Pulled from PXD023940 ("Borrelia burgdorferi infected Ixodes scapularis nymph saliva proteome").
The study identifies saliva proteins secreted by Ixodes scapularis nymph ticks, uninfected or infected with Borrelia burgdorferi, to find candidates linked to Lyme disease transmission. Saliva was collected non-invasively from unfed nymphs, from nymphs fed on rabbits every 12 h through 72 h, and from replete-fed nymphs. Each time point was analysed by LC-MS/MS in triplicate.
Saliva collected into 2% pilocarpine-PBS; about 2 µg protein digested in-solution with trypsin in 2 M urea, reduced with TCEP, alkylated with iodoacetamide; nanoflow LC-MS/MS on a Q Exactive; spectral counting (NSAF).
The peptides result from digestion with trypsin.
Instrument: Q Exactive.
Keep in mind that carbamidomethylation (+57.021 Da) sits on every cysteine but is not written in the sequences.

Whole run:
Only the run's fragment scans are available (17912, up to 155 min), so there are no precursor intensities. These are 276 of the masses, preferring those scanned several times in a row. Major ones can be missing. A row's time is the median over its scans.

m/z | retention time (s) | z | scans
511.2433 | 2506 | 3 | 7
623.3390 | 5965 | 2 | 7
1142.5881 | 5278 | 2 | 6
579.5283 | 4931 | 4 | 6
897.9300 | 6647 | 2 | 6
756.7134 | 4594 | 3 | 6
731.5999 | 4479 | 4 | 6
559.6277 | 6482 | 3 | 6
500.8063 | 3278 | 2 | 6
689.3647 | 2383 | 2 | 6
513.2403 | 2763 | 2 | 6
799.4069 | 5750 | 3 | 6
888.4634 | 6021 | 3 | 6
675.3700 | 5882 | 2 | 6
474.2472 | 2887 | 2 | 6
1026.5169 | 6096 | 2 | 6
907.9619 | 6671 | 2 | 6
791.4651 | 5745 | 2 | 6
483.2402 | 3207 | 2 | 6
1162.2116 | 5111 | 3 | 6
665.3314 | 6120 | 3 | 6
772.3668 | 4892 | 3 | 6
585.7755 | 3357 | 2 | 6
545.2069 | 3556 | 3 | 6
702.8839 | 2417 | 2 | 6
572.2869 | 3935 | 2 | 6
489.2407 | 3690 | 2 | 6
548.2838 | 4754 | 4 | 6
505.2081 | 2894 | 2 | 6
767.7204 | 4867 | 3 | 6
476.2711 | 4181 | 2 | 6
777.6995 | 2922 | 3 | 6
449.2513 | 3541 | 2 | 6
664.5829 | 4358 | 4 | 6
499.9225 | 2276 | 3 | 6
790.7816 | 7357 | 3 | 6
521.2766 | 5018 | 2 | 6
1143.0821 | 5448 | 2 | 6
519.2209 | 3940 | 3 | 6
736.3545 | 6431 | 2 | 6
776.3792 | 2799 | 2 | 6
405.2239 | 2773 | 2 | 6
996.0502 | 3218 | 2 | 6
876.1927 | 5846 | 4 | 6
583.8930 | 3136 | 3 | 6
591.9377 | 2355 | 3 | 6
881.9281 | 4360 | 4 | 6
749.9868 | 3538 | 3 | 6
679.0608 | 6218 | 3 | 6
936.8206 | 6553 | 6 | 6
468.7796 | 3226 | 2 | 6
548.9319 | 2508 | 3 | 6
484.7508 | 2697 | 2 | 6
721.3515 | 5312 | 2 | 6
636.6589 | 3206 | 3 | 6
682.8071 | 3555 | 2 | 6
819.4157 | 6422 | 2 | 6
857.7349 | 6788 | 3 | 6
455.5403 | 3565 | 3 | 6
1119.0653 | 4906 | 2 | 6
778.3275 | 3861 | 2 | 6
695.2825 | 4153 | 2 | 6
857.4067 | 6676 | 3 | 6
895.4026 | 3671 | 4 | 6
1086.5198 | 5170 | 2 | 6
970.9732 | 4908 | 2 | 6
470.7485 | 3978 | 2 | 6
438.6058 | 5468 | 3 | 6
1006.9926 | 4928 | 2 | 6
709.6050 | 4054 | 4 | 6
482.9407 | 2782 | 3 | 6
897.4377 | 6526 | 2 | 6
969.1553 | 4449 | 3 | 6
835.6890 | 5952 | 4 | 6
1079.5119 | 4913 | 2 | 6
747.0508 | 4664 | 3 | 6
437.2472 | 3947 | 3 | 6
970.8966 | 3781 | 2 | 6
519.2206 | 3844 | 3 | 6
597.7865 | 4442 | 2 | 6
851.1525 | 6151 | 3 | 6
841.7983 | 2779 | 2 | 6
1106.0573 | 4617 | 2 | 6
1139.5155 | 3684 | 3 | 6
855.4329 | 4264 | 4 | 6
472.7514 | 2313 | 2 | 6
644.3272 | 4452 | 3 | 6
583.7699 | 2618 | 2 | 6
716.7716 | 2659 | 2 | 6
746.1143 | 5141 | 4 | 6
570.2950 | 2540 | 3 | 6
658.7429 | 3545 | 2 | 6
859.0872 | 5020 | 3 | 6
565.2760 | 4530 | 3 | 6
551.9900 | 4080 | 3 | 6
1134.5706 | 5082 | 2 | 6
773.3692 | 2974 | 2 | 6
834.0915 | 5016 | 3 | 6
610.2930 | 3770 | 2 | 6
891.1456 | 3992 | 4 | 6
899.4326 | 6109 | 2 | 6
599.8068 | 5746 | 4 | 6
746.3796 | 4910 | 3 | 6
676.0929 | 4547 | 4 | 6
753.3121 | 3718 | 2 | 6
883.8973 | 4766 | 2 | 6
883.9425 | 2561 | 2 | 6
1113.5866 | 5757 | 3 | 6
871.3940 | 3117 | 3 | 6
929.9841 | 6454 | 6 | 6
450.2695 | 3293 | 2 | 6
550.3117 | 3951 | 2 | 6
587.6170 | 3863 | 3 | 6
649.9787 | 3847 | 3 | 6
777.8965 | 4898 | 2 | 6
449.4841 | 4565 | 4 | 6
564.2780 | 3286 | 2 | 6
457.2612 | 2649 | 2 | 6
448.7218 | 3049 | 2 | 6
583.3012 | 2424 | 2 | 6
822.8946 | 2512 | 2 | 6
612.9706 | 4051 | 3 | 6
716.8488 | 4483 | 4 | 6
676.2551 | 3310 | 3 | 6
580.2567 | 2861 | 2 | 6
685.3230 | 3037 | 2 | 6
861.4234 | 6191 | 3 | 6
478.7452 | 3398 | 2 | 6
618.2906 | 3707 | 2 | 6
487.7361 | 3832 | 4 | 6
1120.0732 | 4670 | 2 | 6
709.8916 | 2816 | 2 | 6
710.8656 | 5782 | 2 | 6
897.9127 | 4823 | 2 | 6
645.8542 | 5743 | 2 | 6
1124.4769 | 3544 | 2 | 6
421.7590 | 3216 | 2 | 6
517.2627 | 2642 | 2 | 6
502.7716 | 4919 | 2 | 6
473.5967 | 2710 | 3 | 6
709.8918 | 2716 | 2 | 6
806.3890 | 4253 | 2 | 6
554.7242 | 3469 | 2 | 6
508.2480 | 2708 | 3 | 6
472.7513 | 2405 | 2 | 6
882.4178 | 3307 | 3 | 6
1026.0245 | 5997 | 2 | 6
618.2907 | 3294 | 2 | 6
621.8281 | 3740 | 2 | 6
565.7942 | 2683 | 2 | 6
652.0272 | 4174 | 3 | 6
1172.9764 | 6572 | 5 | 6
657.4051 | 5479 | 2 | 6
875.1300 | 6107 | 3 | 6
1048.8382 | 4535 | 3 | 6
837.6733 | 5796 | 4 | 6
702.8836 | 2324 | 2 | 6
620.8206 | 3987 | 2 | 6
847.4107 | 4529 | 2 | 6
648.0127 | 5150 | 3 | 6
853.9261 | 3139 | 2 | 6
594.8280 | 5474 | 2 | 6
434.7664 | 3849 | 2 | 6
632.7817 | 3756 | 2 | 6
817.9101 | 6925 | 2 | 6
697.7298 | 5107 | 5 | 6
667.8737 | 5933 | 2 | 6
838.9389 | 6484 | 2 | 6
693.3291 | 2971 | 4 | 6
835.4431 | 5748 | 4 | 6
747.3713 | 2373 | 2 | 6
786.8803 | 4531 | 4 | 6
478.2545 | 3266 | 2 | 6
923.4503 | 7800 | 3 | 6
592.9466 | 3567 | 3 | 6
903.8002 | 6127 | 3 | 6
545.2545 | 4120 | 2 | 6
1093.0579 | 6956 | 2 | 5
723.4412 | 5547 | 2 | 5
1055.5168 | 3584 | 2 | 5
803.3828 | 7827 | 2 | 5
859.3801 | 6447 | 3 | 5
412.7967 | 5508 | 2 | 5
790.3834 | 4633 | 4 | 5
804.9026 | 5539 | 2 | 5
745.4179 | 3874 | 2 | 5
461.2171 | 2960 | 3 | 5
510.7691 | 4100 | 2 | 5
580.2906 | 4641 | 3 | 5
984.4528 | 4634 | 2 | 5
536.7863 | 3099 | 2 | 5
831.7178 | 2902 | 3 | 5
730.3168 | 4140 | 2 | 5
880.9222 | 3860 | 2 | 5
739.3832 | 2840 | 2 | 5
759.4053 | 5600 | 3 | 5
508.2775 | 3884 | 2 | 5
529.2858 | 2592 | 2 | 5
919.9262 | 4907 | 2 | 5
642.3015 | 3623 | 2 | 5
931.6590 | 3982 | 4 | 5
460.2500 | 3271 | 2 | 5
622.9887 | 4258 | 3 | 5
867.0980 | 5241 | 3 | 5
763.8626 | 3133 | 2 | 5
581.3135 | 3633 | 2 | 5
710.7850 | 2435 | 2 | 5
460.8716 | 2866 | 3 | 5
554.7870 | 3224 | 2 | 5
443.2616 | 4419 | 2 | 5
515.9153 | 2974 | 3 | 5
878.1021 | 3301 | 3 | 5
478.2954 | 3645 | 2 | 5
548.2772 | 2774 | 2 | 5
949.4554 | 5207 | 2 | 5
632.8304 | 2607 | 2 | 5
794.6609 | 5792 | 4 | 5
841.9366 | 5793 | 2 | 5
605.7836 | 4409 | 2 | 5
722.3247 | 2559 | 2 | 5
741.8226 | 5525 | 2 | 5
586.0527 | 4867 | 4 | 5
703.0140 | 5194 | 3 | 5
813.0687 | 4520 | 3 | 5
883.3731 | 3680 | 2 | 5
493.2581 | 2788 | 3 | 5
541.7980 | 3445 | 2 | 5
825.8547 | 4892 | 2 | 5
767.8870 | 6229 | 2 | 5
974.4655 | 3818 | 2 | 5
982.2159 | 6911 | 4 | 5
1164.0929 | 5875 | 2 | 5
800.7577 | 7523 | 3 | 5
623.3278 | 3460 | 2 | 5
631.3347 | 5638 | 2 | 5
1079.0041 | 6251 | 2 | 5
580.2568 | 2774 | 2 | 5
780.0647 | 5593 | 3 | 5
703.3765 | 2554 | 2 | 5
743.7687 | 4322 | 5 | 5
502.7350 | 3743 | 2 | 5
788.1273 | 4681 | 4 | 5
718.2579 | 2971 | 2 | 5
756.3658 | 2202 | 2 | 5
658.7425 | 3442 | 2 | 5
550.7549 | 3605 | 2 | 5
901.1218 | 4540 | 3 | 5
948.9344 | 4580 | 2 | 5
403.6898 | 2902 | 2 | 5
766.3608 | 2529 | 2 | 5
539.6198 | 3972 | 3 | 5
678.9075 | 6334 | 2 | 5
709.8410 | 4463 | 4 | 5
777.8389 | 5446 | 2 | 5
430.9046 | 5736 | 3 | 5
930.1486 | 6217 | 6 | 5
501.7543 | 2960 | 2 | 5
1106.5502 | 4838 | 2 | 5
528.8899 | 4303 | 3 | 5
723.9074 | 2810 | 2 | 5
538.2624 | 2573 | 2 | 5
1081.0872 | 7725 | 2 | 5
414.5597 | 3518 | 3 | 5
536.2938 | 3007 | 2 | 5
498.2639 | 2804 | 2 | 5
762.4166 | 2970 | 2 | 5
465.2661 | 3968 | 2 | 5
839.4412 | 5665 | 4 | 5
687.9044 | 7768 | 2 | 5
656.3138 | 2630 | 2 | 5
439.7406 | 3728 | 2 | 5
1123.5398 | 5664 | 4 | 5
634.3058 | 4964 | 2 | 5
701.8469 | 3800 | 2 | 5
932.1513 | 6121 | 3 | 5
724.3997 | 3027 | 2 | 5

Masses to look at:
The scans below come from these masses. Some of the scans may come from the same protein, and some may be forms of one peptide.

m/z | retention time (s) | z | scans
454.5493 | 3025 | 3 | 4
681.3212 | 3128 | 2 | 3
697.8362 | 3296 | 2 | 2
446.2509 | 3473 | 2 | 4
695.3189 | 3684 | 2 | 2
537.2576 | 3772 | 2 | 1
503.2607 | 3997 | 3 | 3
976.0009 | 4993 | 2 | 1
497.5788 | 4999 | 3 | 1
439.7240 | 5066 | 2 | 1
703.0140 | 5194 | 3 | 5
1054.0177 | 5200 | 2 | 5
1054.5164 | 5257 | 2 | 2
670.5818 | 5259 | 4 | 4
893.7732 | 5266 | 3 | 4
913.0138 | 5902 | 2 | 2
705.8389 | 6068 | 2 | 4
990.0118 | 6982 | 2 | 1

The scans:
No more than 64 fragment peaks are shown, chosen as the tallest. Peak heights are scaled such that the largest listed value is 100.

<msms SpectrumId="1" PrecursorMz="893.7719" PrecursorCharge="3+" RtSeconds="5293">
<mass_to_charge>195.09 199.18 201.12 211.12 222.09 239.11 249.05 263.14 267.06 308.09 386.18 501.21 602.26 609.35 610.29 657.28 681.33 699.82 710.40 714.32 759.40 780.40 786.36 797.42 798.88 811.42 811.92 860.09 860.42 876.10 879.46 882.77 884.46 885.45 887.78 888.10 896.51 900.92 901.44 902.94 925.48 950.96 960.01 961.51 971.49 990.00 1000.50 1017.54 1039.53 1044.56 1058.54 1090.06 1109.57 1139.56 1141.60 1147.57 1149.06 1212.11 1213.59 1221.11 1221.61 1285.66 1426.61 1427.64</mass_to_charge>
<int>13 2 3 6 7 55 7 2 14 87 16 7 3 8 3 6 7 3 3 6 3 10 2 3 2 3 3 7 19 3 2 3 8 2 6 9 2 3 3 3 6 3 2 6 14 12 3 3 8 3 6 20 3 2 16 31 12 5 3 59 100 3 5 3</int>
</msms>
Annotation:
* 610.29 = y5
* 681.33 = y6 +A
* 780.40 = y7 +V
* 879.46 = y8 +V
* 811.42 = y14(2+)
* 925.48 = y16(2+) +EV
* 990.00 = y17(2+) +E
* 1039.53 = y18(2+) +V
* 1090.06 = y19(2+) +T
* 1147.57 = y20(2+) +D
* 1221.11 = y21(2+) +F
* 860.09 = y22(3+) +H
* 239.11 = b2 +TH
* 386.18 = b3 +F
* 501.21 = b4 +D
* 602.26 = b5 +T
* 786.36 = b13(2+)
* 900.92 = b15(2+) +TQ
* 1212.11 = y21-18(2+)
* 211.12 = a2
* 887.78 = parent-18(3+)
* 888.10 = parent-17(3+)
* 811.92 = y14(2+) 13C
* 860.42 = y22(3+) 13C
* 1221.61 = y21(2+) 13C
Top hit: THFDTVEEVERVETQVVAGTNYR [99%]
From: Secreted cystatin, putative (8053082, B7PKZ0)

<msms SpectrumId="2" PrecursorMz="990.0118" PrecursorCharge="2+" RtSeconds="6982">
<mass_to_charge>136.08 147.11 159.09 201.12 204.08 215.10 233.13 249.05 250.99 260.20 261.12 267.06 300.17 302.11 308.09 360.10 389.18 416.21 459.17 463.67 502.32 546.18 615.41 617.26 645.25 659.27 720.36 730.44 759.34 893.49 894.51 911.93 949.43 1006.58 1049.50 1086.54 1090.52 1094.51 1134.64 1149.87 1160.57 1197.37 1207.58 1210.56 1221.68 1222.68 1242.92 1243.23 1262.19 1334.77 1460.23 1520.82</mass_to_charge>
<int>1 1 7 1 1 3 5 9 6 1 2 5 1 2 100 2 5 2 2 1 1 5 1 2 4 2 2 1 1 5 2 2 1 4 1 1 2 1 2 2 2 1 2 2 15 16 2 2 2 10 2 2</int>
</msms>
Annotation:
* 147.11 = y1 +K
* 260.20 = y2 +I
* 502.32 = y4 +EL
* 615.41 = y5 +I
* 730.44 = y6 +D
* 893.49 = y7 +Y
* 1006.58 = y8 +L
* 1134.64 = y9 +Q
* 1221.68 = y10 +S
* 1334.77 = y11 +I
* 1520.82 = y12 +W
* 215.10 = b2 +VD
* 459.17 = b4 +ED
* 645.25 = b5 +W
* 617.26 = a5
* 360.10 = int(DED)
* 546.18 = int(DEDW)
* 136.08 = imm(Y)
* 159.09 = imm(W)
* 1222.68 = y10 13C
Top hit: VDEDWISQLYDIELIK [90%]
From: Secreted protein, putative (8052432, B7PLI8)

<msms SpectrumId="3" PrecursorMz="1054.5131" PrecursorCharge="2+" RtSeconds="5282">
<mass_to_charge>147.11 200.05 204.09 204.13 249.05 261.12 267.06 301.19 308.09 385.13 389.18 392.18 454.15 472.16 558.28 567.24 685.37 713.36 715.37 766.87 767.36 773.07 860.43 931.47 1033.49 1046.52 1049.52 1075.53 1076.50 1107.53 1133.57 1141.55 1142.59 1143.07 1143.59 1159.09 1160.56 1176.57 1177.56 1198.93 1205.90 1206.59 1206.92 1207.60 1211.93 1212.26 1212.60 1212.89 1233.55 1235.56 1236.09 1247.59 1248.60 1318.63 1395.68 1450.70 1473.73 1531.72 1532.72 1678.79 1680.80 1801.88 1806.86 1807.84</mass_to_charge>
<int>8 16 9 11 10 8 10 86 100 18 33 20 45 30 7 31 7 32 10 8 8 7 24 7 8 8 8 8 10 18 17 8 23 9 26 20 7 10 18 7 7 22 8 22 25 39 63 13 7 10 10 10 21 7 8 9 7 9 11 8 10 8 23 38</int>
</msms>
Annotation:
* 147.11 = y1 +K
* 204.13 = y2 +G
* 301.19 = y3 +P
* 558.28 = y5 +QQ[Deamidated]
* 1076.50 = y10
* 1177.56 = y11 +T
* 1248.60 = y12 +A
* 1532.72 = y14 +HF
* 766.87 = y14(2+)
* 392.18 = b3 +YLD
* 713.36 = b6 +LAH
* 860.43 = b7 +F
* 931.47 = b8 +A
* 1206.59 = b11 +TSS
* 1678.79 = b15
* 1807.84 = b16 +Q[Deamidated]
* 685.37 = a6
Top hit: YLDLAHFATSSWSAQQ[Deamidated]PGK [65%] / YLDLAHFATSSWSAQQPGK at M+1 [30%]
From: Secreted cystatin, putative (8053082, B7PKZ0)

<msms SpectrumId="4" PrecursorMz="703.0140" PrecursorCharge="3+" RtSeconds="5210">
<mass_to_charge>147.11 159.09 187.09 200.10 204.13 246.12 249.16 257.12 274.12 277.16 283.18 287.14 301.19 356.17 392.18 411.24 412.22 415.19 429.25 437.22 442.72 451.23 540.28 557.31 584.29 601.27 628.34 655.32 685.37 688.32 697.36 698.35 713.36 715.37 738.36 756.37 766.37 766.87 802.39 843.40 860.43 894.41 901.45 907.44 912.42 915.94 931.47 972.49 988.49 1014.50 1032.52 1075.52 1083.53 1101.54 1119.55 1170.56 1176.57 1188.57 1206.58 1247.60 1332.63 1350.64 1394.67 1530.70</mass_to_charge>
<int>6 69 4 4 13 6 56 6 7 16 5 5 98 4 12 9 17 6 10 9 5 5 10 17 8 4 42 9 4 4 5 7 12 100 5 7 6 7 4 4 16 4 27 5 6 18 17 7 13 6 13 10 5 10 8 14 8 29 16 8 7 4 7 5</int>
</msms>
Annotation:
* 147.11 = y1 +K
* 204.13 = y2 +G
* 301.19 = y3 +P
* 429.25 = y4 +Q
* 557.31 = y5 +Q
* 628.34 = y6 +A
* 715.37 = y7 +S
* 901.45 = y8 +W
* 451.23 = y8(2+)
* 988.49 = y9 +S
* 1075.52 = y10 +S
* 1176.57 = y11 +T
* 1247.60 = y12 +A
* 1394.67 = y13 +F
* 766.37 = y14(2+) +H
* 915.94 = y17(2+) +DLA
* 972.49 = y18(2+) +L
* 277.16 = b2 +YL
* 392.18 = b3 +D
* 713.36 = b6 +LAH
* 860.43 = b7 +F
* 931.47 = b8 +A
* 1032.52 = b9 +T
* 1119.55 = b10 +S
* 1206.58 = b11 +S
* 283.18 = y3-18
* 411.24 = y4-18
* 412.22 = y4-17
* 540.28 = y5-17
* 697.36 = y7-18
* 698.35 = y7-17
* 442.72 = y8-17(2+)
* 907.44 = y17-17(2+)
* 1014.50 = b9-18
* 1101.54 = b10-18
* 1188.57 = b11-18
* 766.87 = b14-18(2+)
* 249.16 = a2
* 685.37 = a6
* 200.10 = int(AQ)
* 246.12 = int(SW-28)
* 257.12 = int(QQ)
* 274.12 = int(SW)
* 287.14 = int(SAQ)
* 356.17 = int(AHF)
* 415.19 = int(SAQQ)
* 437.22 = int(DLAH)
* 159.09 = imm(W)
Top hit: YLDLAHFATSSWSAQQPGK [99%]
From: Secreted cystatin, putative (8053082, B7PKZ0)

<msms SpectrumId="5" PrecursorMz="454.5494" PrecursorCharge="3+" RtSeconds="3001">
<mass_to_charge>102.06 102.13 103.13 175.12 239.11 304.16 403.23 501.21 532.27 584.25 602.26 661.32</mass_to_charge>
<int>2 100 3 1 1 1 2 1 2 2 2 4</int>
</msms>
Against scan 1, the neutral mass is about 1317.67 Da lighter. Shared peaks include that scan's b2, b4 and b5.
Annotation:
* 175.12 = y1 +R
* 304.16 = y2 +E
* 403.23 = y3 +V
* 532.27 = y4 +E
* 661.32 = y5 +E
* 239.11 = b2 +TH
* 501.21 = b4 +FD
* 602.26 = b5 +T
* 584.25 = b5-18
* 102.06 = imm(E)
Top hit: THFDTVEEVER [90%]
From: Secreted cystatin, putative (8053082, B7PKZ0)

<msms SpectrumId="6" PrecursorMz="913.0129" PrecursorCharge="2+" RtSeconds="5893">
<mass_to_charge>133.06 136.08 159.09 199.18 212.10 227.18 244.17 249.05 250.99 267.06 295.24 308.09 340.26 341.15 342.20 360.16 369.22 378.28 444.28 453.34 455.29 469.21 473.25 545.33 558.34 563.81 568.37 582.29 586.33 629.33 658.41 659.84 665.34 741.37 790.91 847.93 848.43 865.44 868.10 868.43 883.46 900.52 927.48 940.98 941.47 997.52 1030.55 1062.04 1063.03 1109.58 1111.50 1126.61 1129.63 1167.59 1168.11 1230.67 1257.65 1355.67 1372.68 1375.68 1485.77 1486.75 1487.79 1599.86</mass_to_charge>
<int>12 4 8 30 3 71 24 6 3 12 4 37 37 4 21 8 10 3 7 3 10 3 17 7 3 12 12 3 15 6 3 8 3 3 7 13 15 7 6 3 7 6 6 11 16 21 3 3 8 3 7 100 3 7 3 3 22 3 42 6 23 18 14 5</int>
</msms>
Annotation:
* 244.17 = y2 +PK
* 444.28 = y4 +SL
* 545.33 = y5 +T
* 658.41 = y6 +L
* 900.52 = y8 +NQ
* 1126.61 = y10 +PE
* 563.81 = y10(2+)
* 1257.65 = y11 +M
* 629.33 = y11(2+)
* 1372.68 = y12 +D
* 1485.77 = y13 +L
* 227.18 = b2 +LL
* 340.26 = b3 +I
* 453.34 = b4 +L
* 568.37 = b5 +D
* 1109.58 = y10-17
* 790.91 = y14-18(2+)
* 199.18 = a2
* 341.15 = int(PEN)
* 342.20 = int(ILD)
* 360.16 = int(LDM)
* 455.29 = int(LILD)
* 469.21 = int(PENQ)
* 473.25 = int(ILDM)
* 582.29 = int(PENQL)
Top hit: LLILDMPENQLTSLPK [99%]
From: Secreted protein, putative (8052432, B7PLI8)

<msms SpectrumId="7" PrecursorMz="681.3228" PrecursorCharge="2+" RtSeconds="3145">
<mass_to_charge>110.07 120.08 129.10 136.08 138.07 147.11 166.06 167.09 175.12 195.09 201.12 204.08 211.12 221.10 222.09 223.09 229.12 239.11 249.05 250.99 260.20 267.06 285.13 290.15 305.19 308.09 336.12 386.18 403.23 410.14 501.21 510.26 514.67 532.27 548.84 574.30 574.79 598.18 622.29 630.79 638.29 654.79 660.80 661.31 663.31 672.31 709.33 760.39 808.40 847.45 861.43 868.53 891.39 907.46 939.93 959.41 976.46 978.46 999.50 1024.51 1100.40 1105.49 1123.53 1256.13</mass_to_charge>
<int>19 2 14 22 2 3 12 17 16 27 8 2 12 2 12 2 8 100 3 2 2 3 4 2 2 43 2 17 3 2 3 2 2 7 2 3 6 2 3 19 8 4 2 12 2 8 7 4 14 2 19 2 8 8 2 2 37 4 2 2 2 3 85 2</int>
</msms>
Same neutral mass as scan 5, at another charge, but 2 min later. The peaks in common include scan 5's b2, b4, y1, y3, y4 and y5.
Annotation:
* 175.12 = y1 +R
* 403.23 = y3 +VE
* 532.27 = y4 +E
* 661.31 = y5 +E
* 760.39 = y6 +V
* 861.43 = y7 +T
* 976.46 = y8 +D
* 1123.53 = y9 +F
* 630.79 = y10(2+) +H
* 239.11 = b2 +TH
* 386.18 = b3 +F
* 501.21 = b4 +D
* 959.41 = b8
* 622.29 = y10-17(2+)
* 221.10 = b2-18
* 211.12 = a2
* 672.31 = parent-18(2+)
* 201.12 = int(TV)
* 229.12 = int(VE)
* 285.13 = int(HF)
* 110.07 = imm(H)
* 120.08 = imm(F)
Top hit: THFDTVEEVER [99%]
From: Secreted cystatin, putative (8053082, B7PKZ0)

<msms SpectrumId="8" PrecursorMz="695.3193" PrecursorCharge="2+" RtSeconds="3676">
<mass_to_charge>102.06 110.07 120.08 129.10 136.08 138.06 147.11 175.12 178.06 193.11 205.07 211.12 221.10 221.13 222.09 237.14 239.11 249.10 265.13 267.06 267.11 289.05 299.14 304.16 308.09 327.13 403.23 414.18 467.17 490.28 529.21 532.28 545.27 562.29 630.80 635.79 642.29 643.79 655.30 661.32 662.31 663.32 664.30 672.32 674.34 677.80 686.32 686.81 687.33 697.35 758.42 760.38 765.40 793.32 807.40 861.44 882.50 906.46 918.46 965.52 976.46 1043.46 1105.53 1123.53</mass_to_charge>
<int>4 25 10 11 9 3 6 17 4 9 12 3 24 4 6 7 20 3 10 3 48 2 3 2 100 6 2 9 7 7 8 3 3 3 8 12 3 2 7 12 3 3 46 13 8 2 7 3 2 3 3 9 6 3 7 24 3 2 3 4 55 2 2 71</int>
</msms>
Relative to scan 7, the neutral mass is about 27.99 Da heavier. Shared peaks include scan 7's y3, y4, y5, y6, y7, y8, y9 and y10(2+). Shifted by that mass: scan 7's b2 to 267.11, b3 to 414.18, b4 to 529.21.
Annotation:
* 175.12 = y1 +R
* 304.16 = y2 +E
* 403.23 = y3 +V
* 532.28 = y4 +E
* 661.32 = y5 +E
* 760.38 = y6 +V
* 861.44 = y7 +T
* 976.46 = y8 +D
* 1123.53 = y9 +F
* 630.80 = y10(2+) +H
* 267.11 = b2 +[Formyl]-TH
* 414.18 = b3 +F
* 529.21 = b4 +D
* 249.10 = b2-18
* 102.06 = a1
* 239.11 = a2
* 686.32 = parent-18(2+)
* 686.81 = parent-17(2+)
* 110.07 = imm(H)
* 120.08 = imm(F)
Top hit: [Formyl]-THFDTVEEVER [80%] / T[Formyl]HFDTVEEVER [5%]
From: Secreted cystatin, putative (8053082, B7PKZ0)

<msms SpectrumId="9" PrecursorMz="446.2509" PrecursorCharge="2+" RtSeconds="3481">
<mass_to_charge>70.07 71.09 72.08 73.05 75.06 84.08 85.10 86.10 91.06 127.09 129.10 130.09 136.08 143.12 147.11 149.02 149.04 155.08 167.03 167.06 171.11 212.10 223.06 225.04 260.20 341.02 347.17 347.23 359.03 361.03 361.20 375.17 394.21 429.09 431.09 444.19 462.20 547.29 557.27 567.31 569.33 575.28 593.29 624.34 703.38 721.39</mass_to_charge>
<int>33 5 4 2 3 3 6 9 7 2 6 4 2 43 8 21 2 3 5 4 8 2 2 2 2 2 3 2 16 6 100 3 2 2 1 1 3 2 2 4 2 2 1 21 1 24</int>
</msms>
Annotation:
* 147.11 = y1 +K
* 260.20 = y2 +L
* 347.23 = y3 +S
* 567.31 = y5 +GY
* 624.34 = y6 +G
* 721.39 = y7 +P
* 361.20 = y7(2+)
* 171.11 = b2 +GI
* 129.10 = y1-18
* 130.09 = y1-17
* 703.38 = y7-18
* 143.12 = a2
* 127.09 = int(PG-28)
* 155.08 = int(PG)
* 212.10 = int(PGG)
* 375.17 = int(PGGY)
* 462.20 = int(PGGYS)
* 575.28 = int(PGGYSL)
* 70.07 = imm(P)
* 84.08 = imm(K-17)
* 86.10 = imm(L/I)
* 136.08 = imm(Y)
Top hit: GIPGGYSLK [99%]
From: Secreted cystatin, putative (8053082, B7PKZ0)

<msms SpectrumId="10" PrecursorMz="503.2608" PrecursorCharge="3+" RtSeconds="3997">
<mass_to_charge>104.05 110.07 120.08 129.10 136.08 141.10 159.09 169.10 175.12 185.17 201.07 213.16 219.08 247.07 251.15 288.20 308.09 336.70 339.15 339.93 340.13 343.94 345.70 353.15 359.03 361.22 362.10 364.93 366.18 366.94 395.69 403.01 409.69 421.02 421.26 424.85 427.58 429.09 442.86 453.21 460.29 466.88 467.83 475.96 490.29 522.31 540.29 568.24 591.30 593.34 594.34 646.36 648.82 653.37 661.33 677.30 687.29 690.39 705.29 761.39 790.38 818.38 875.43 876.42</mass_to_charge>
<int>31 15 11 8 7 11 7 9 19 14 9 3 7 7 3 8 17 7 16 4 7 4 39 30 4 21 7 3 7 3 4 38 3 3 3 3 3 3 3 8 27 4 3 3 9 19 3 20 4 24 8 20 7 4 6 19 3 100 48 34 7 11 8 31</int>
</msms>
Annotation:
* 175.12 = y1 +R
* 421.26 = y3 +VF
* 522.31 = y4 +T
* 593.34 = y5 +A
* 690.39 = y6 +P
* 345.70 = y6(2+)
* 340.13 = b3 +DSH
* 453.21 = b4 +L
* 568.24 = b5 +D
* 705.29 = b6 +H
* 353.15 = b6(2+)
* 818.38 = b7 +L
* 409.69 = b7(2+)
* 336.70 = y6-18(2+)
* 687.29 = b6-18
* 677.30 = a6
* 790.38 = a7
* 141.10 = int(PA-28)
* 169.10 = int(PA)
* 251.15 = int(HL)
* 366.18 = int(HLD)
* 110.07 = imm(H)
* 120.08 = imm(F)
Top hit: DSHLDHLPATVFR [99%]
From: Secreted protein, putative (8052432, B7PLI8)

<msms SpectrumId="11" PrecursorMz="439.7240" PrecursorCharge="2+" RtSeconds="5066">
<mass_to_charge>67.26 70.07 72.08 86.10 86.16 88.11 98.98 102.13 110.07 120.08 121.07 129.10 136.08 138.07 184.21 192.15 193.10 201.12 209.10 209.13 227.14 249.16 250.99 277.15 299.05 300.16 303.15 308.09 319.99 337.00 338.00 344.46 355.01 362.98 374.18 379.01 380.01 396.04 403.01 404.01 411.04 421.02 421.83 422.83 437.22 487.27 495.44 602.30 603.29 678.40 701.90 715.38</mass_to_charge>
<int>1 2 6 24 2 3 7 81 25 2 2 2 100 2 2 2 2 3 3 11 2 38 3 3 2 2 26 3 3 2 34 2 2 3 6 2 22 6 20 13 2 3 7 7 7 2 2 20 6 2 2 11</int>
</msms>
Annotation:
* 303.15 = y2 +HF
* 374.18 = y3 +A
* 487.27 = y4 +L
* 602.30 = y5 +D
* 715.38 = y6 +L
* 277.15 = b2 +YL
* 249.16 = a2
* 209.10 = int(AH)
* 300.16 = int(DLA)
* 437.22 = int(DLAH)
* 86.10 = imm(L/I)
* 110.07 = imm(H)
* 120.08 = imm(F)
* 136.08 = imm(Y)
Top hit: YLDLAHF [98%]
From: Secreted cystatin, putative (8053082, B7PKZ0)

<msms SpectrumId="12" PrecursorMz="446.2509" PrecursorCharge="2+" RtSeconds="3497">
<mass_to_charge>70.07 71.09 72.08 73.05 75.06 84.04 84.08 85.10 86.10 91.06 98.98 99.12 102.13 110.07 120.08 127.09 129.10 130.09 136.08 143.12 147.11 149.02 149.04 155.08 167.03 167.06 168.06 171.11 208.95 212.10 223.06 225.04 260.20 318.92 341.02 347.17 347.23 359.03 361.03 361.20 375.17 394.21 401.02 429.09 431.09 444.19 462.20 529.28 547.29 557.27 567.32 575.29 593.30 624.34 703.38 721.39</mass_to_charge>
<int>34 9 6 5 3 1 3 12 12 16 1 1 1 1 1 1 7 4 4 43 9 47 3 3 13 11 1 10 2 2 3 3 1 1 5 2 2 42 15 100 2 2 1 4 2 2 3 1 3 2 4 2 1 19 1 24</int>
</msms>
Same precursor as scan 9 and at about the same time. Recurring here: scan 9's b2, y1, y2, y3, y5, y6, y7 and y7(2+).
Annotation:
* 147.11 = y1 +K
* 260.20 = y2 +L
* 347.23 = y3 +S
* 567.32 = y5 +GY
* 624.34 = y6 +G
* 721.39 = y7 +P
* 361.20 = y7(2+)
* 171.11 = b2 +GI
* 129.10 = y1-18
* 130.09 = y1-17
* 703.38 = y7-18
* 143.12 = a2
* 127.09 = int(PG-28)
* 155.08 = int(PG)
* 212.10 = int(PGG)
* 375.17 = int(PGGY)
* 462.20 = int(PGGYS)
* 575.29 = int(PGGYSL)
* 70.07 = imm(P)
* 84.08 = imm(K-17)
* 86.10 = imm(L/I)
* 136.08 = imm(Y)
Top hit: GIPGGYSLK [99%]
From: Secreted cystatin, putative (8053082, B7PKZ0)

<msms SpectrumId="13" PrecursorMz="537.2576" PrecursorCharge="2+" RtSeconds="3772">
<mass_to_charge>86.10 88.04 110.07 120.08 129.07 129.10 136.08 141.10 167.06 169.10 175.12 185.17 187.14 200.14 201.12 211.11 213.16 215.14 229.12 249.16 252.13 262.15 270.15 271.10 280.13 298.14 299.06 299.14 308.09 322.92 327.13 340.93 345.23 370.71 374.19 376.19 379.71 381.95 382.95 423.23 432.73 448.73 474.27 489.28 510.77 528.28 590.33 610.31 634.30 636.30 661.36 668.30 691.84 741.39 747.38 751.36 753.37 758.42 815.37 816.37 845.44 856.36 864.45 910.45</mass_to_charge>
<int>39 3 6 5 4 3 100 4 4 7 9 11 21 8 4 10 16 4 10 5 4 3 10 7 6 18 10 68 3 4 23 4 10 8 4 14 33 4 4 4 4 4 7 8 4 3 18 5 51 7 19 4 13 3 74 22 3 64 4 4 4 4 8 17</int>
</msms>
Annotation:
* 175.12 = y1 +R
* 345.23 = y3 +GL
* 474.27 = y4 +E
* 634.30 = y5 +C
* 747.38 = y6 +I
* 374.19 = y6(2+)
* 910.45 = y7 +Y
* 327.13 = b2 +YY
* 299.14 = a2
* 86.10 = imm(L/I)
* 136.08 = imm(Y)
Top hit: YYICEGLR [99%]
From: Secreted protein, putative (8052432, B7PLI8)

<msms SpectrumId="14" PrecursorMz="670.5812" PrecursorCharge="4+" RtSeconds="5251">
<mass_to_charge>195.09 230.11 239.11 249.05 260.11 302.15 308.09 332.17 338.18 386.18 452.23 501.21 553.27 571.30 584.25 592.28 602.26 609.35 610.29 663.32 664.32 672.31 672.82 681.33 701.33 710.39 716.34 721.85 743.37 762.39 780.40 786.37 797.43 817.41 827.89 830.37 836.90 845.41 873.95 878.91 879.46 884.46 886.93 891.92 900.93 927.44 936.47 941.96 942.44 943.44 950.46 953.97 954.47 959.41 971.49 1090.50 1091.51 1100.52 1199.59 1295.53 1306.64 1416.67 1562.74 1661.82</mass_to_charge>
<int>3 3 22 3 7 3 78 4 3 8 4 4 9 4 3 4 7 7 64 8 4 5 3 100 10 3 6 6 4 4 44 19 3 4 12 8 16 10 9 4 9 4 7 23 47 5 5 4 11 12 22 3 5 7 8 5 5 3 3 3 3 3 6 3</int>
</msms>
Same neutral mass as scan 1, at another charge. Shared peaks include that scan's b4, b5, b13(2+), b15(2+), y5, y6, y7 and y8.
Annotation:
* 338.18 = y2 +YR
* 452.23 = y3 +N
* 553.27 = y4 +T
* 610.29 = y5 +G
* 681.33 = y6 +A
* 780.40 = y7 +V
* 879.46 = y8 +V
* 239.11 = b2 +TH
* 386.18 = b3 +F
* 501.21 = b4 +D
* 602.26 = b5 +T
* 701.33 = b6 +V
* 830.37 = b7 +E
* 959.41 = b8 +E
* 672.31 = b11(2+) +VER
* 721.85 = b12(2+) +V
* 786.37 = b13(2+) +E
* 836.90 = b14(2+) +T
* 900.93 = b15(2+) +Q
* 950.46 = b16(2+) +V
* 743.37 = b20(3+)
* 592.28 = y5-18
* 663.32 = y6-18
* 332.17 = y6-18(2+)
* 762.39 = y7-18
* 584.25 = b5-18
* 827.89 = b14-18(2+)
* 891.92 = b15-18(2+)
* 230.11 = int(TQ)
Top hit: THFDTVEEVERVETQVVAGTNYR [99%]
From: Secreted cystatin, putative (8053082, B7PKZ0)

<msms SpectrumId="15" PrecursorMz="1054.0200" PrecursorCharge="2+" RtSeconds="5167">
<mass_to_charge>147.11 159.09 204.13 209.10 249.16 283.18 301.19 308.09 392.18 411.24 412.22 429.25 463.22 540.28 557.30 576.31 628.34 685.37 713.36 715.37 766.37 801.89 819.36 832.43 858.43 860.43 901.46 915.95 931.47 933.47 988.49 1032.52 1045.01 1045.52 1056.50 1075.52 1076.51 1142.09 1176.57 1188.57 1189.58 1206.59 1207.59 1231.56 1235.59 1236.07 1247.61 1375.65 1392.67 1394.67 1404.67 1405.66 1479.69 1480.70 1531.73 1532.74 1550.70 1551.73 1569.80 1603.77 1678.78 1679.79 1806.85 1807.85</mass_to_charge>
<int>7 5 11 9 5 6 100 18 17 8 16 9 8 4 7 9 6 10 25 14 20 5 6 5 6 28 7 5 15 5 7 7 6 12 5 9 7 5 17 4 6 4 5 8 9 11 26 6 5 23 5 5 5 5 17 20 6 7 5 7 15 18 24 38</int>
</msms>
The same neutral mass as scan 4, in a different charge state. Shared peaks include scan 4's y8, y9, y10, y11, y12, y13, y14(2+) and y17(2+).
Annotation:
* 147.11 = y1 +K
* 204.13 = y2 +G
* 301.19 = y3 +P
* 429.25 = y4 +Q
* 557.30 = y5 +Q
* 628.34 = y6 +A
* 715.37 = y7 +S
* 901.46 = y8 +W
* 988.49 = y9 +S
* 1075.52 = y10 +S
* 1176.57 = y11 +T
* 1247.61 = y12 +A
* 1394.67 = y13 +F
* 1531.73 = y14 +H
* 766.37 = y14(2+)
* 801.89 = y15(2+) +A
* 858.43 = y16(2+) +L
* 915.95 = y17(2+) +D
* 392.18 = b3 +YLD
* 576.31 = b5 +LA
* 713.36 = b6 +H
* 860.43 = b7 +F
* 931.47 = b8 +A
* 1032.52 = b9 +T
* 1206.59 = b11 +SS
* 1392.67 = b12 +W
* 1479.69 = b13 +S
* 1678.78 = b15 +AQ
* 1806.85 = b16 +Q
* 283.18 = y3-18
* 411.24 = y4-18
* 412.22 = y4-17
* 540.28 = y5-17
* 1188.57 = b11-18
* 249.16 = a2
* 685.37 = a6
* 832.43 = a7
* 1045.01 = parent-18(2+)
* 209.10 = int(AH)
* 159.09 = imm(W)
* 1045.52 = parent-18(2+) 13C
* 1189.58 = b11-18 13C
* 1207.59 = b11 13C
* 1480.70 = b13 13C
* 1532.74 = y14 13C
* 1679.79 = b15 13C
* 1807.85 = b16 13C
Top hit: YLDLAHFATSSWSAQQPGK [99%]
From: Secreted cystatin, putative (8053082, B7PKZ0)

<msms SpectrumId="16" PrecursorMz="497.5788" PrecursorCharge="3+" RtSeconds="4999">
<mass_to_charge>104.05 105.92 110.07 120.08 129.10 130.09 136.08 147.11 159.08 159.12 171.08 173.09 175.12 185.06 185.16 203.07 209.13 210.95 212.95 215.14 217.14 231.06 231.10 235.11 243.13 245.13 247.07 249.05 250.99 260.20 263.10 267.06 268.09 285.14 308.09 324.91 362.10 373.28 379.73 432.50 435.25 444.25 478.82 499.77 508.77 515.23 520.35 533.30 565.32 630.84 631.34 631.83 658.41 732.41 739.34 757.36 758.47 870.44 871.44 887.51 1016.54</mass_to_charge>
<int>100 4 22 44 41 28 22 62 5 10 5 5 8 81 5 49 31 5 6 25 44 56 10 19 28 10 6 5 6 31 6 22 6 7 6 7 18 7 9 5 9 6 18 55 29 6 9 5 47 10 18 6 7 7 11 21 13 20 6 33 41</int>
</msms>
Annotation:
* 147.11 = y1 +K
* 260.20 = y2 +L
* 373.28 = y3 +I
* 520.35 = y4 +F
* 758.47 = y6 +TH
* 379.73 = y6(2+)
* 887.51 = y7 +E
* 444.25 = y7(2+)
* 1016.54 = y8 +E
* 508.77 = y8(2+)
* 565.32 = y9(2+) +L
* 630.84 = y10(2+) +M
* 231.06 = b2 +DD
* 362.10 = b3 +M
* 129.10 = y1-18
* 130.09 = y1-17
* 435.25 = y7-18(2+)
* 499.77 = y8-18(2+)
* 203.07 = a2
* 215.14 = int(LE-28)
* 217.14 = int(ML-28)
* 231.10 = int(ET)
* 243.13 = int(LE)
* 245.13 = int(ML)
* 247.07 = int(DM)
* 285.14 = int(HF)
* 515.23 = int(ETHF)
* 104.05 = imm(M)
* 110.07 = imm(H)
* 120.08 = imm(F)
Top hit: DDMLEETHFILK [99%]
From: Secreted protein, putative (8052432, B7PLI8)

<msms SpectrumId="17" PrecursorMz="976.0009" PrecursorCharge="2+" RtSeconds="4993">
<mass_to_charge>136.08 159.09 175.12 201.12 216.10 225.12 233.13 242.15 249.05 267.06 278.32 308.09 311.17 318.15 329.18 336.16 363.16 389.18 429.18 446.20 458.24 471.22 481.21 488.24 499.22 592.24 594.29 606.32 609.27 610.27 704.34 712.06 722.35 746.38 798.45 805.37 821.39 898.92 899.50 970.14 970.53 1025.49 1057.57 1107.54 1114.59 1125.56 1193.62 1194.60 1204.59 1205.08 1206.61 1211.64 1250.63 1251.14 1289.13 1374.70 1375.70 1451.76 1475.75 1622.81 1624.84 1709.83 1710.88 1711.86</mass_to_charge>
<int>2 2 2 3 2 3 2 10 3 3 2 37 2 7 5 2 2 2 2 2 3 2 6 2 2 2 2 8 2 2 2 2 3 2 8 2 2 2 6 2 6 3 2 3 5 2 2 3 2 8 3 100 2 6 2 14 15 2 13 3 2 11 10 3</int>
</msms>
Annotation:
* 175.12 = y1 +R
* 798.45 = y7
* 899.50 = y8 +T
* 970.53 = y9 +A
* 1057.57 = y10 +S
* 1114.59 = y11 +G
* 1211.64 = y12 +P
* 606.32 = y12(2+)
* 1374.70 = y13 +Y
* 1475.75 = y14 +T
* 1622.81 = y15 +F
* 1709.83 = y16 +S
* 242.15 = b2 +IQ
* 329.18 = b3 +S
* 1193.62 = y12-18
* 1194.60 = y12-17
* 225.12 = b2-17
* 311.17 = b3-18
* 458.24 = b4-18
* 722.35 = b6-18
* 216.10 = int(QS)
* 318.15 = int(YPG)
* 336.16 = int(SFT)
* 471.22 = int(PGSATG)
* 136.08 = imm(Y)
* 1375.70 = y13 13C
Top hit: IQSFTYPGSATGPLNELR [99%]
From: Secreted protein, putative (8052432, B7PLI8)

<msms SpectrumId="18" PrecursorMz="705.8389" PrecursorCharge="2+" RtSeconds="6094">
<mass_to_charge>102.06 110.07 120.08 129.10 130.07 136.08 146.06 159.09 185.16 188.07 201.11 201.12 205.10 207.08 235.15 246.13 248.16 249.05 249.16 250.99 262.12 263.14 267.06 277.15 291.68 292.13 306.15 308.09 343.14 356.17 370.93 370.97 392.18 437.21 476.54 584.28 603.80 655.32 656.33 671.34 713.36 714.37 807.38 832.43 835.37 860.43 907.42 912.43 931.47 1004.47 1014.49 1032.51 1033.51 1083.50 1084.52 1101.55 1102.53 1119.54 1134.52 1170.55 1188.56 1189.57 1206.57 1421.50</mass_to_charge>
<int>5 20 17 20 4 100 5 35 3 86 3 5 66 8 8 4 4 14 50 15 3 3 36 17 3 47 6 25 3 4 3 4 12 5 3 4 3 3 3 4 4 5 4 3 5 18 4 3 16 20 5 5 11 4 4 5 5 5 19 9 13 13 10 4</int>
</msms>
Relative to scan 11, the neutral mass is about 532.23 Da heavier. Shared peaks include that scan's b2. Moved by the same mass: scan 11's y2 to 835.37 (y7 here), y5 to 1134.52 (y10 here).
Annotation:
* 205.10 = y1 +W
* 292.13 = y2 +S
* 835.37 = y7
* 1134.52 = y10 +DLA
* 277.15 = b2 +YL
* 392.18 = b3 +D
* 713.36 = b6 +LAH
* 860.43 = b7 +F
* 931.47 = b8 +A
* 1032.51 = b9 +T
* 1119.54 = b10 +S
* 1206.57 = b11 +S
* 1101.55 = b10-18
* 1188.56 = b11-18
* 249.16 = a2
* 356.17 = int(AHF)
* 437.21 = int(DLAH)
* 110.07 = imm(H)
* 120.08 = imm(F)
* 136.08 = imm(Y)
* 159.09 = imm(W)
* 1189.57 = b11-18 13C
Top hit: YLDLAHFATSSW [99%]
From: Secreted cystatin, putative (8053082, B7PKZ0)

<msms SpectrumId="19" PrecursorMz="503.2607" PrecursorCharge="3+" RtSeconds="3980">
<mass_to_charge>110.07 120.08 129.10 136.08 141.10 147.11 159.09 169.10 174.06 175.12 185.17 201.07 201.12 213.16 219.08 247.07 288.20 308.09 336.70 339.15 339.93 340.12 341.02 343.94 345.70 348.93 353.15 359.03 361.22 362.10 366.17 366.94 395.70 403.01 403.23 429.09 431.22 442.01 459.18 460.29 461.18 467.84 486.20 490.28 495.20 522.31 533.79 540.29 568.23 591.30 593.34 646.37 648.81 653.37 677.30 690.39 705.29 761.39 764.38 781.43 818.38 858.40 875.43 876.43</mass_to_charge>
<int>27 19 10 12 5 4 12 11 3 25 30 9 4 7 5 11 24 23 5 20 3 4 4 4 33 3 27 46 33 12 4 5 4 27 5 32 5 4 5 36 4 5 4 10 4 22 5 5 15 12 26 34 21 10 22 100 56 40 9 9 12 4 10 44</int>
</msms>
Same precursor as scan 10 and at about the same time. Shared peaks include that scan's b6, b6(2+), b7, y1, y4, y5, y6 and y6(2+).
Annotation:
* 175.12 = y1 +R
* 522.31 = y4 +TVF
* 593.34 = y5 +A
* 690.39 = y6 +P
* 345.70 = y6(2+)
* 340.12 = b3 +DSH
* 568.23 = b5 +LD
* 705.29 = b6 +H
* 353.15 = b6(2+)
* 818.38 = b7 +L
* 336.70 = y6-18(2+)
* 677.30 = a6
* 110.07 = imm(H)
* 120.08 = imm(F)
Top hit: DSHLDHLPATVFR [99%]
From: Secreted protein, putative (8052432, B7PLI8)

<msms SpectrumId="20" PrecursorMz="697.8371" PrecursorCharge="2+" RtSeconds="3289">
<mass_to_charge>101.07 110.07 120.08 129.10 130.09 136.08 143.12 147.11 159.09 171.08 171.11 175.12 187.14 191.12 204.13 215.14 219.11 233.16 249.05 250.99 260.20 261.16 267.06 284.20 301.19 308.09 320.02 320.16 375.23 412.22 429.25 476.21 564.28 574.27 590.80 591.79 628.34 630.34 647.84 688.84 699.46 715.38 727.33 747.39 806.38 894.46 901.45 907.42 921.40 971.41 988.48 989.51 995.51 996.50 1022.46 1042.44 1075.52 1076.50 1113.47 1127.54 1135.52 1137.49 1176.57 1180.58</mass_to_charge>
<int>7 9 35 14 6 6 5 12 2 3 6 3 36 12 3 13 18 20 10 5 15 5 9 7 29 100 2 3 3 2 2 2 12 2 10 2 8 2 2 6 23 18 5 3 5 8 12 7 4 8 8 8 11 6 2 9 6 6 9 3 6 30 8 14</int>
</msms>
Compared with scan 4, this peptide measures about 712.36 Da lighter. Recurring here: that scan's y3, y4, y6, y7, y8, y9, y10 and y11. Shifted by that mass: scan 4's b8 to 219.11 (b2 here), b9 to 320.16 (b3 here).
Annotation:
* 147.11 = y1 +K
* 204.13 = y2 +G
* 301.19 = y3 +P
* 429.25 = y4 +Q
* 628.34 = y6 +AQ
* 715.38 = y7 +S
* 901.45 = y8 +W
* 988.48 = y9 +S
* 1075.52 = y10 +S
* 1176.57 = y11 +T
* 219.11 = b2 +FA
* 320.16 = b3 +T
* 129.10 = y1-18
* 130.09 = y1-17
* 412.22 = y4-17
* 476.21 = b5-18
* 191.12 = a2
* 688.84 = parent-18(2+)
* 101.07 = imm(Q)
* 120.08 = imm(F)
* 159.09 = imm(W)
Top hit: FATSSWSAQQPGK [99%]
From: Secreted cystatin, putative (8053082, B7PKZ0)

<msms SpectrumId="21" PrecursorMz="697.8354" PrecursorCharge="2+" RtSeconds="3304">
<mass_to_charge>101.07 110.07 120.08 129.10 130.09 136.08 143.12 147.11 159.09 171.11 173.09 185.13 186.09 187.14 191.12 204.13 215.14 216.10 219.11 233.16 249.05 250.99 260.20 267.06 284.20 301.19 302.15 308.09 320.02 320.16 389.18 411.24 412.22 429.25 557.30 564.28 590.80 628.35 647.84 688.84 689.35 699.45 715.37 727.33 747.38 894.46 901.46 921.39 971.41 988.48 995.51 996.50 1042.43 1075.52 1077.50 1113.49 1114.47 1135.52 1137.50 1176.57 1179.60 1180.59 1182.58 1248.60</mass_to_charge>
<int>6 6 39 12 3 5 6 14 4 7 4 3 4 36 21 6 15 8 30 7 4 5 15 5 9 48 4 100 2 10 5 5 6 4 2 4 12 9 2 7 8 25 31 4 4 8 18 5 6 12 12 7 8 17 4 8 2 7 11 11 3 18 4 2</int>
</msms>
Same precursor as scan 20 and at about the same time. The peaks in common include that scan's y3, y4, y6, y7, y8, y9, y10 and y11.
Annotation:
* 147.11 = y1 +K
* 204.13 = y2 +G
* 301.19 = y3 +P
* 429.25 = y4 +Q
* 557.30 = y5 +Q
* 628.35 = y6 +A
* 715.37 = y7 +S
* 901.46 = y8 +W
* 988.48 = y9 +S
* 1075.52 = y10 +S
* 1176.57 = y11 +T
* 219.11 = b2 +FA
* 320.16 = b3 +T
* 129.10 = y1-18
* 130.09 = y1-17
* 411.24 = y4-18
* 412.22 = y4-17
* 302.15 = b3-18
* 389.18 = b4-18
* 191.12 = a2
* 173.09 = int(AT)
* 101.07 = imm(Q)
* 120.08 = imm(F)
* 159.09 = imm(W)
Top hit: FATSSWSAQQPGK [90%]
From: Secreted cystatin, putative (8053082, B7PKZ0)

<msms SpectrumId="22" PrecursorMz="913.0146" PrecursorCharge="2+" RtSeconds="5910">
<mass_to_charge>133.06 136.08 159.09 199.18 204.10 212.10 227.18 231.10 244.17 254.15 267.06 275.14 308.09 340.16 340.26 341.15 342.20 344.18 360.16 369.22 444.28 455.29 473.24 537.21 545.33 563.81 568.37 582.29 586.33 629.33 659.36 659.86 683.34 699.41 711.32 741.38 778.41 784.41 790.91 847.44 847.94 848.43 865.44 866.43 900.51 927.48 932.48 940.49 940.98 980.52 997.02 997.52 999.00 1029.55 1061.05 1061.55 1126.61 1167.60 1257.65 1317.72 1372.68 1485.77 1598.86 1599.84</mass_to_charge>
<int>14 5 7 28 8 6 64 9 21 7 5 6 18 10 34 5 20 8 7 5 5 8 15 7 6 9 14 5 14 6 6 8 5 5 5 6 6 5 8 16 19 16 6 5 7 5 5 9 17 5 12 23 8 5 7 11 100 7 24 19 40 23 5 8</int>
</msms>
Same precursor as scan 6 and at about the same time. Shared peaks include that scan's y5, y8, y10, y10(2+), y11, y11(2+), y12 and y13.
Annotation:
* 244.17 = y2 +PK
* 444.28 = y4 +SL
* 545.33 = y5 +T
* 900.51 = y8 +NQL
* 1029.55 = y9 +E
* 1126.61 = y10 +P
* 563.81 = y10(2+)
* 1257.65 = y11 +M
* 629.33 = y11(2+)
* 1372.68 = y12 +D
* 1485.77 = y13 +L
* 1598.86 = y14 +I
* 227.18 = b2 +LL
* 340.26 = b3 +I
* 568.37 = b5 +LD
* 699.41 = b6 +M
* 1167.60 = b10
* 199.18 = a2
* 341.15 = int(PEN)
* 342.20 = int(ILD)
* 360.16 = int(LDM)
* 455.29 = int(LILD)
* 473.24 = int(ILDM)
* 582.29 = int(PENQL)
* 683.34 = int(PENQLT)
Top hit: LLILDMPENQLTSLPK [99%]
From: Secreted protein, putative (8052432, B7PLI8)

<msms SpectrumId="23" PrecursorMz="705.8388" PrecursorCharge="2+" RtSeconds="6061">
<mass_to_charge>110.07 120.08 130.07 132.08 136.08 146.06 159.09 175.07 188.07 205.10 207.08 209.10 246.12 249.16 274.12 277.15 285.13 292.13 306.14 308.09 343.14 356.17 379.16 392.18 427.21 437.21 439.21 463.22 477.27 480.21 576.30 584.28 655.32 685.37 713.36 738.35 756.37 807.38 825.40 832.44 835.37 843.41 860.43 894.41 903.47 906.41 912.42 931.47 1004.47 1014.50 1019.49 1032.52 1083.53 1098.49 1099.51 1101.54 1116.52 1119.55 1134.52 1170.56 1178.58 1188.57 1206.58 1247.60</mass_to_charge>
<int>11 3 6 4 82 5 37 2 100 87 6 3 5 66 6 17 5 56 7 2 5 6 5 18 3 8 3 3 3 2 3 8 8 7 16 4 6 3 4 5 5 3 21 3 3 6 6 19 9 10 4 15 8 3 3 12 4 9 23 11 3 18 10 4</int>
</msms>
The same precursor as scan 18. Shared peaks include that scan's b8, b9, b10, b11, y1, y2, y7 and y10.
Annotation:
* 205.10 = y1 +W
* 292.13 = y2 +S
* 379.16 = y3 +S
* 480.21 = y4 +T
* 835.37 = y7 +HFA
* 906.41 = y8 +A
* 1019.49 = y9 +L
* 1134.52 = y10 +D
* 1247.60 = y11 +L
* 277.15 = b2 +YL
* 392.18 = b3 +D
* 576.30 = b5 +LA
* 713.36 = b6 +H
* 860.43 = b7 +F
* 931.47 = b8 +A
* 1032.52 = b9 +T
* 1119.55 = b10 +S
* 1206.58 = b11 +S
* 274.12 = y2-18
* 1116.52 = y10-18
* 1014.50 = b9-18
* 1101.54 = b10-18
* 1188.57 = b11-18
* 249.16 = a2
* 685.37 = a6
* 832.44 = a7
* 903.47 = a8
* 1178.58 = a11
* 175.07 = int(SS)
* 209.10 = int(AH)
* 285.13 = int(HF)
* 356.17 = int(AHF)
* 427.21 = int(AHFA)
* 437.21 = int(DLAH)
* 110.07 = imm(H)
* 120.08 = imm(F)
* 136.08 = imm(Y)
* 159.09 = imm(W)
Top hit: YLDLAHFATSSW [99%]
From: Secreted cystatin, putative (8053082, B7PKZ0)

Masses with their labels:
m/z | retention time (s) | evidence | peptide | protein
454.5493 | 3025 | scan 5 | THFDTVEEVER | Secreted cystatin, putative (B7PKZ0)
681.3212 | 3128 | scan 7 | THFDTVEEVER | Secreted cystatin, putative (B7PKZ0)
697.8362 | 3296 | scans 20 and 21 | FATSSWSAQQPGK | Secreted cystatin, putative (B7PKZ0)
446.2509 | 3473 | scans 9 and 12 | GIPGGYSLK | Secreted cystatin, putative (B7PKZ0)
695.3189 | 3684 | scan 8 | [Formyl]-THFDTVEEVER (site uncertain) | Secreted cystatin, putative (B7PKZ0)
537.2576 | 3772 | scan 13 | YYICEGLR | Secreted protein, putative (B7PLI8)
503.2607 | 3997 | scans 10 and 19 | DSHLDHLPATVFR | Secreted protein, putative (B7PLI8)
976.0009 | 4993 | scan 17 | IQSFTYPGSATGPLNELR | Secreted protein, putative (B7PLI8)
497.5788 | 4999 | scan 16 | DDMLEETHFILK | Secreted protein, putative (B7PLI8)
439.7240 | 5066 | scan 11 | YLDLAHF | Secreted cystatin, putative (B7PKZ0)
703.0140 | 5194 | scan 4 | YLDLAHFATSSWSAQQPGK | Secreted cystatin, putative (B7PKZ0)
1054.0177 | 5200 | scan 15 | YLDLAHFATSSWSAQQPGK | Secreted cystatin, putative (B7PKZ0)
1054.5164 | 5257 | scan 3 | YLDLAHFATSSWSAQQ[Deamidated]PGK (uncertain) | Secreted cystatin, putative (B7PKZ0)
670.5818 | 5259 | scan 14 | THFDTVEEVERVETQVVAGTNYR | Secreted cystatin, putative (B7PKZ0)
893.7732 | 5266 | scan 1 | THFDTVEEVERVETQVVAGTNYR | Secreted cystatin, putative (B7PKZ0)
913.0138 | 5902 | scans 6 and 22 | LLILDMPENQLTSLPK | Secreted protein, putative (B7PLI8)
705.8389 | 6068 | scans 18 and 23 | YLDLAHFATSSW | Secreted cystatin, putative (B7PKZ0)
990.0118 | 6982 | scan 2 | VDEDWISQLYDIELIK | Secreted protein, putative (B7PLI8)

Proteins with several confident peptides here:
- Scans 1, 3, 4, 5, 7, 8, 9, 11, 12, 14, 15, 18, 20, 21 and 23: 7 peptides of Secreted cystatin, putative (8053082, B7PKZ0). These scans cover residues 21-29 and 38-79 of its 133 residues.
- Scans 2, 6, 10, 13, 16, 17, 19 and 22: 6 peptides of Secreted protein, putative (8052432, B7PLI8). These scans cover residues 37-44, 56-80, 94-111, 175-190 and 211-226 of its 321 residues.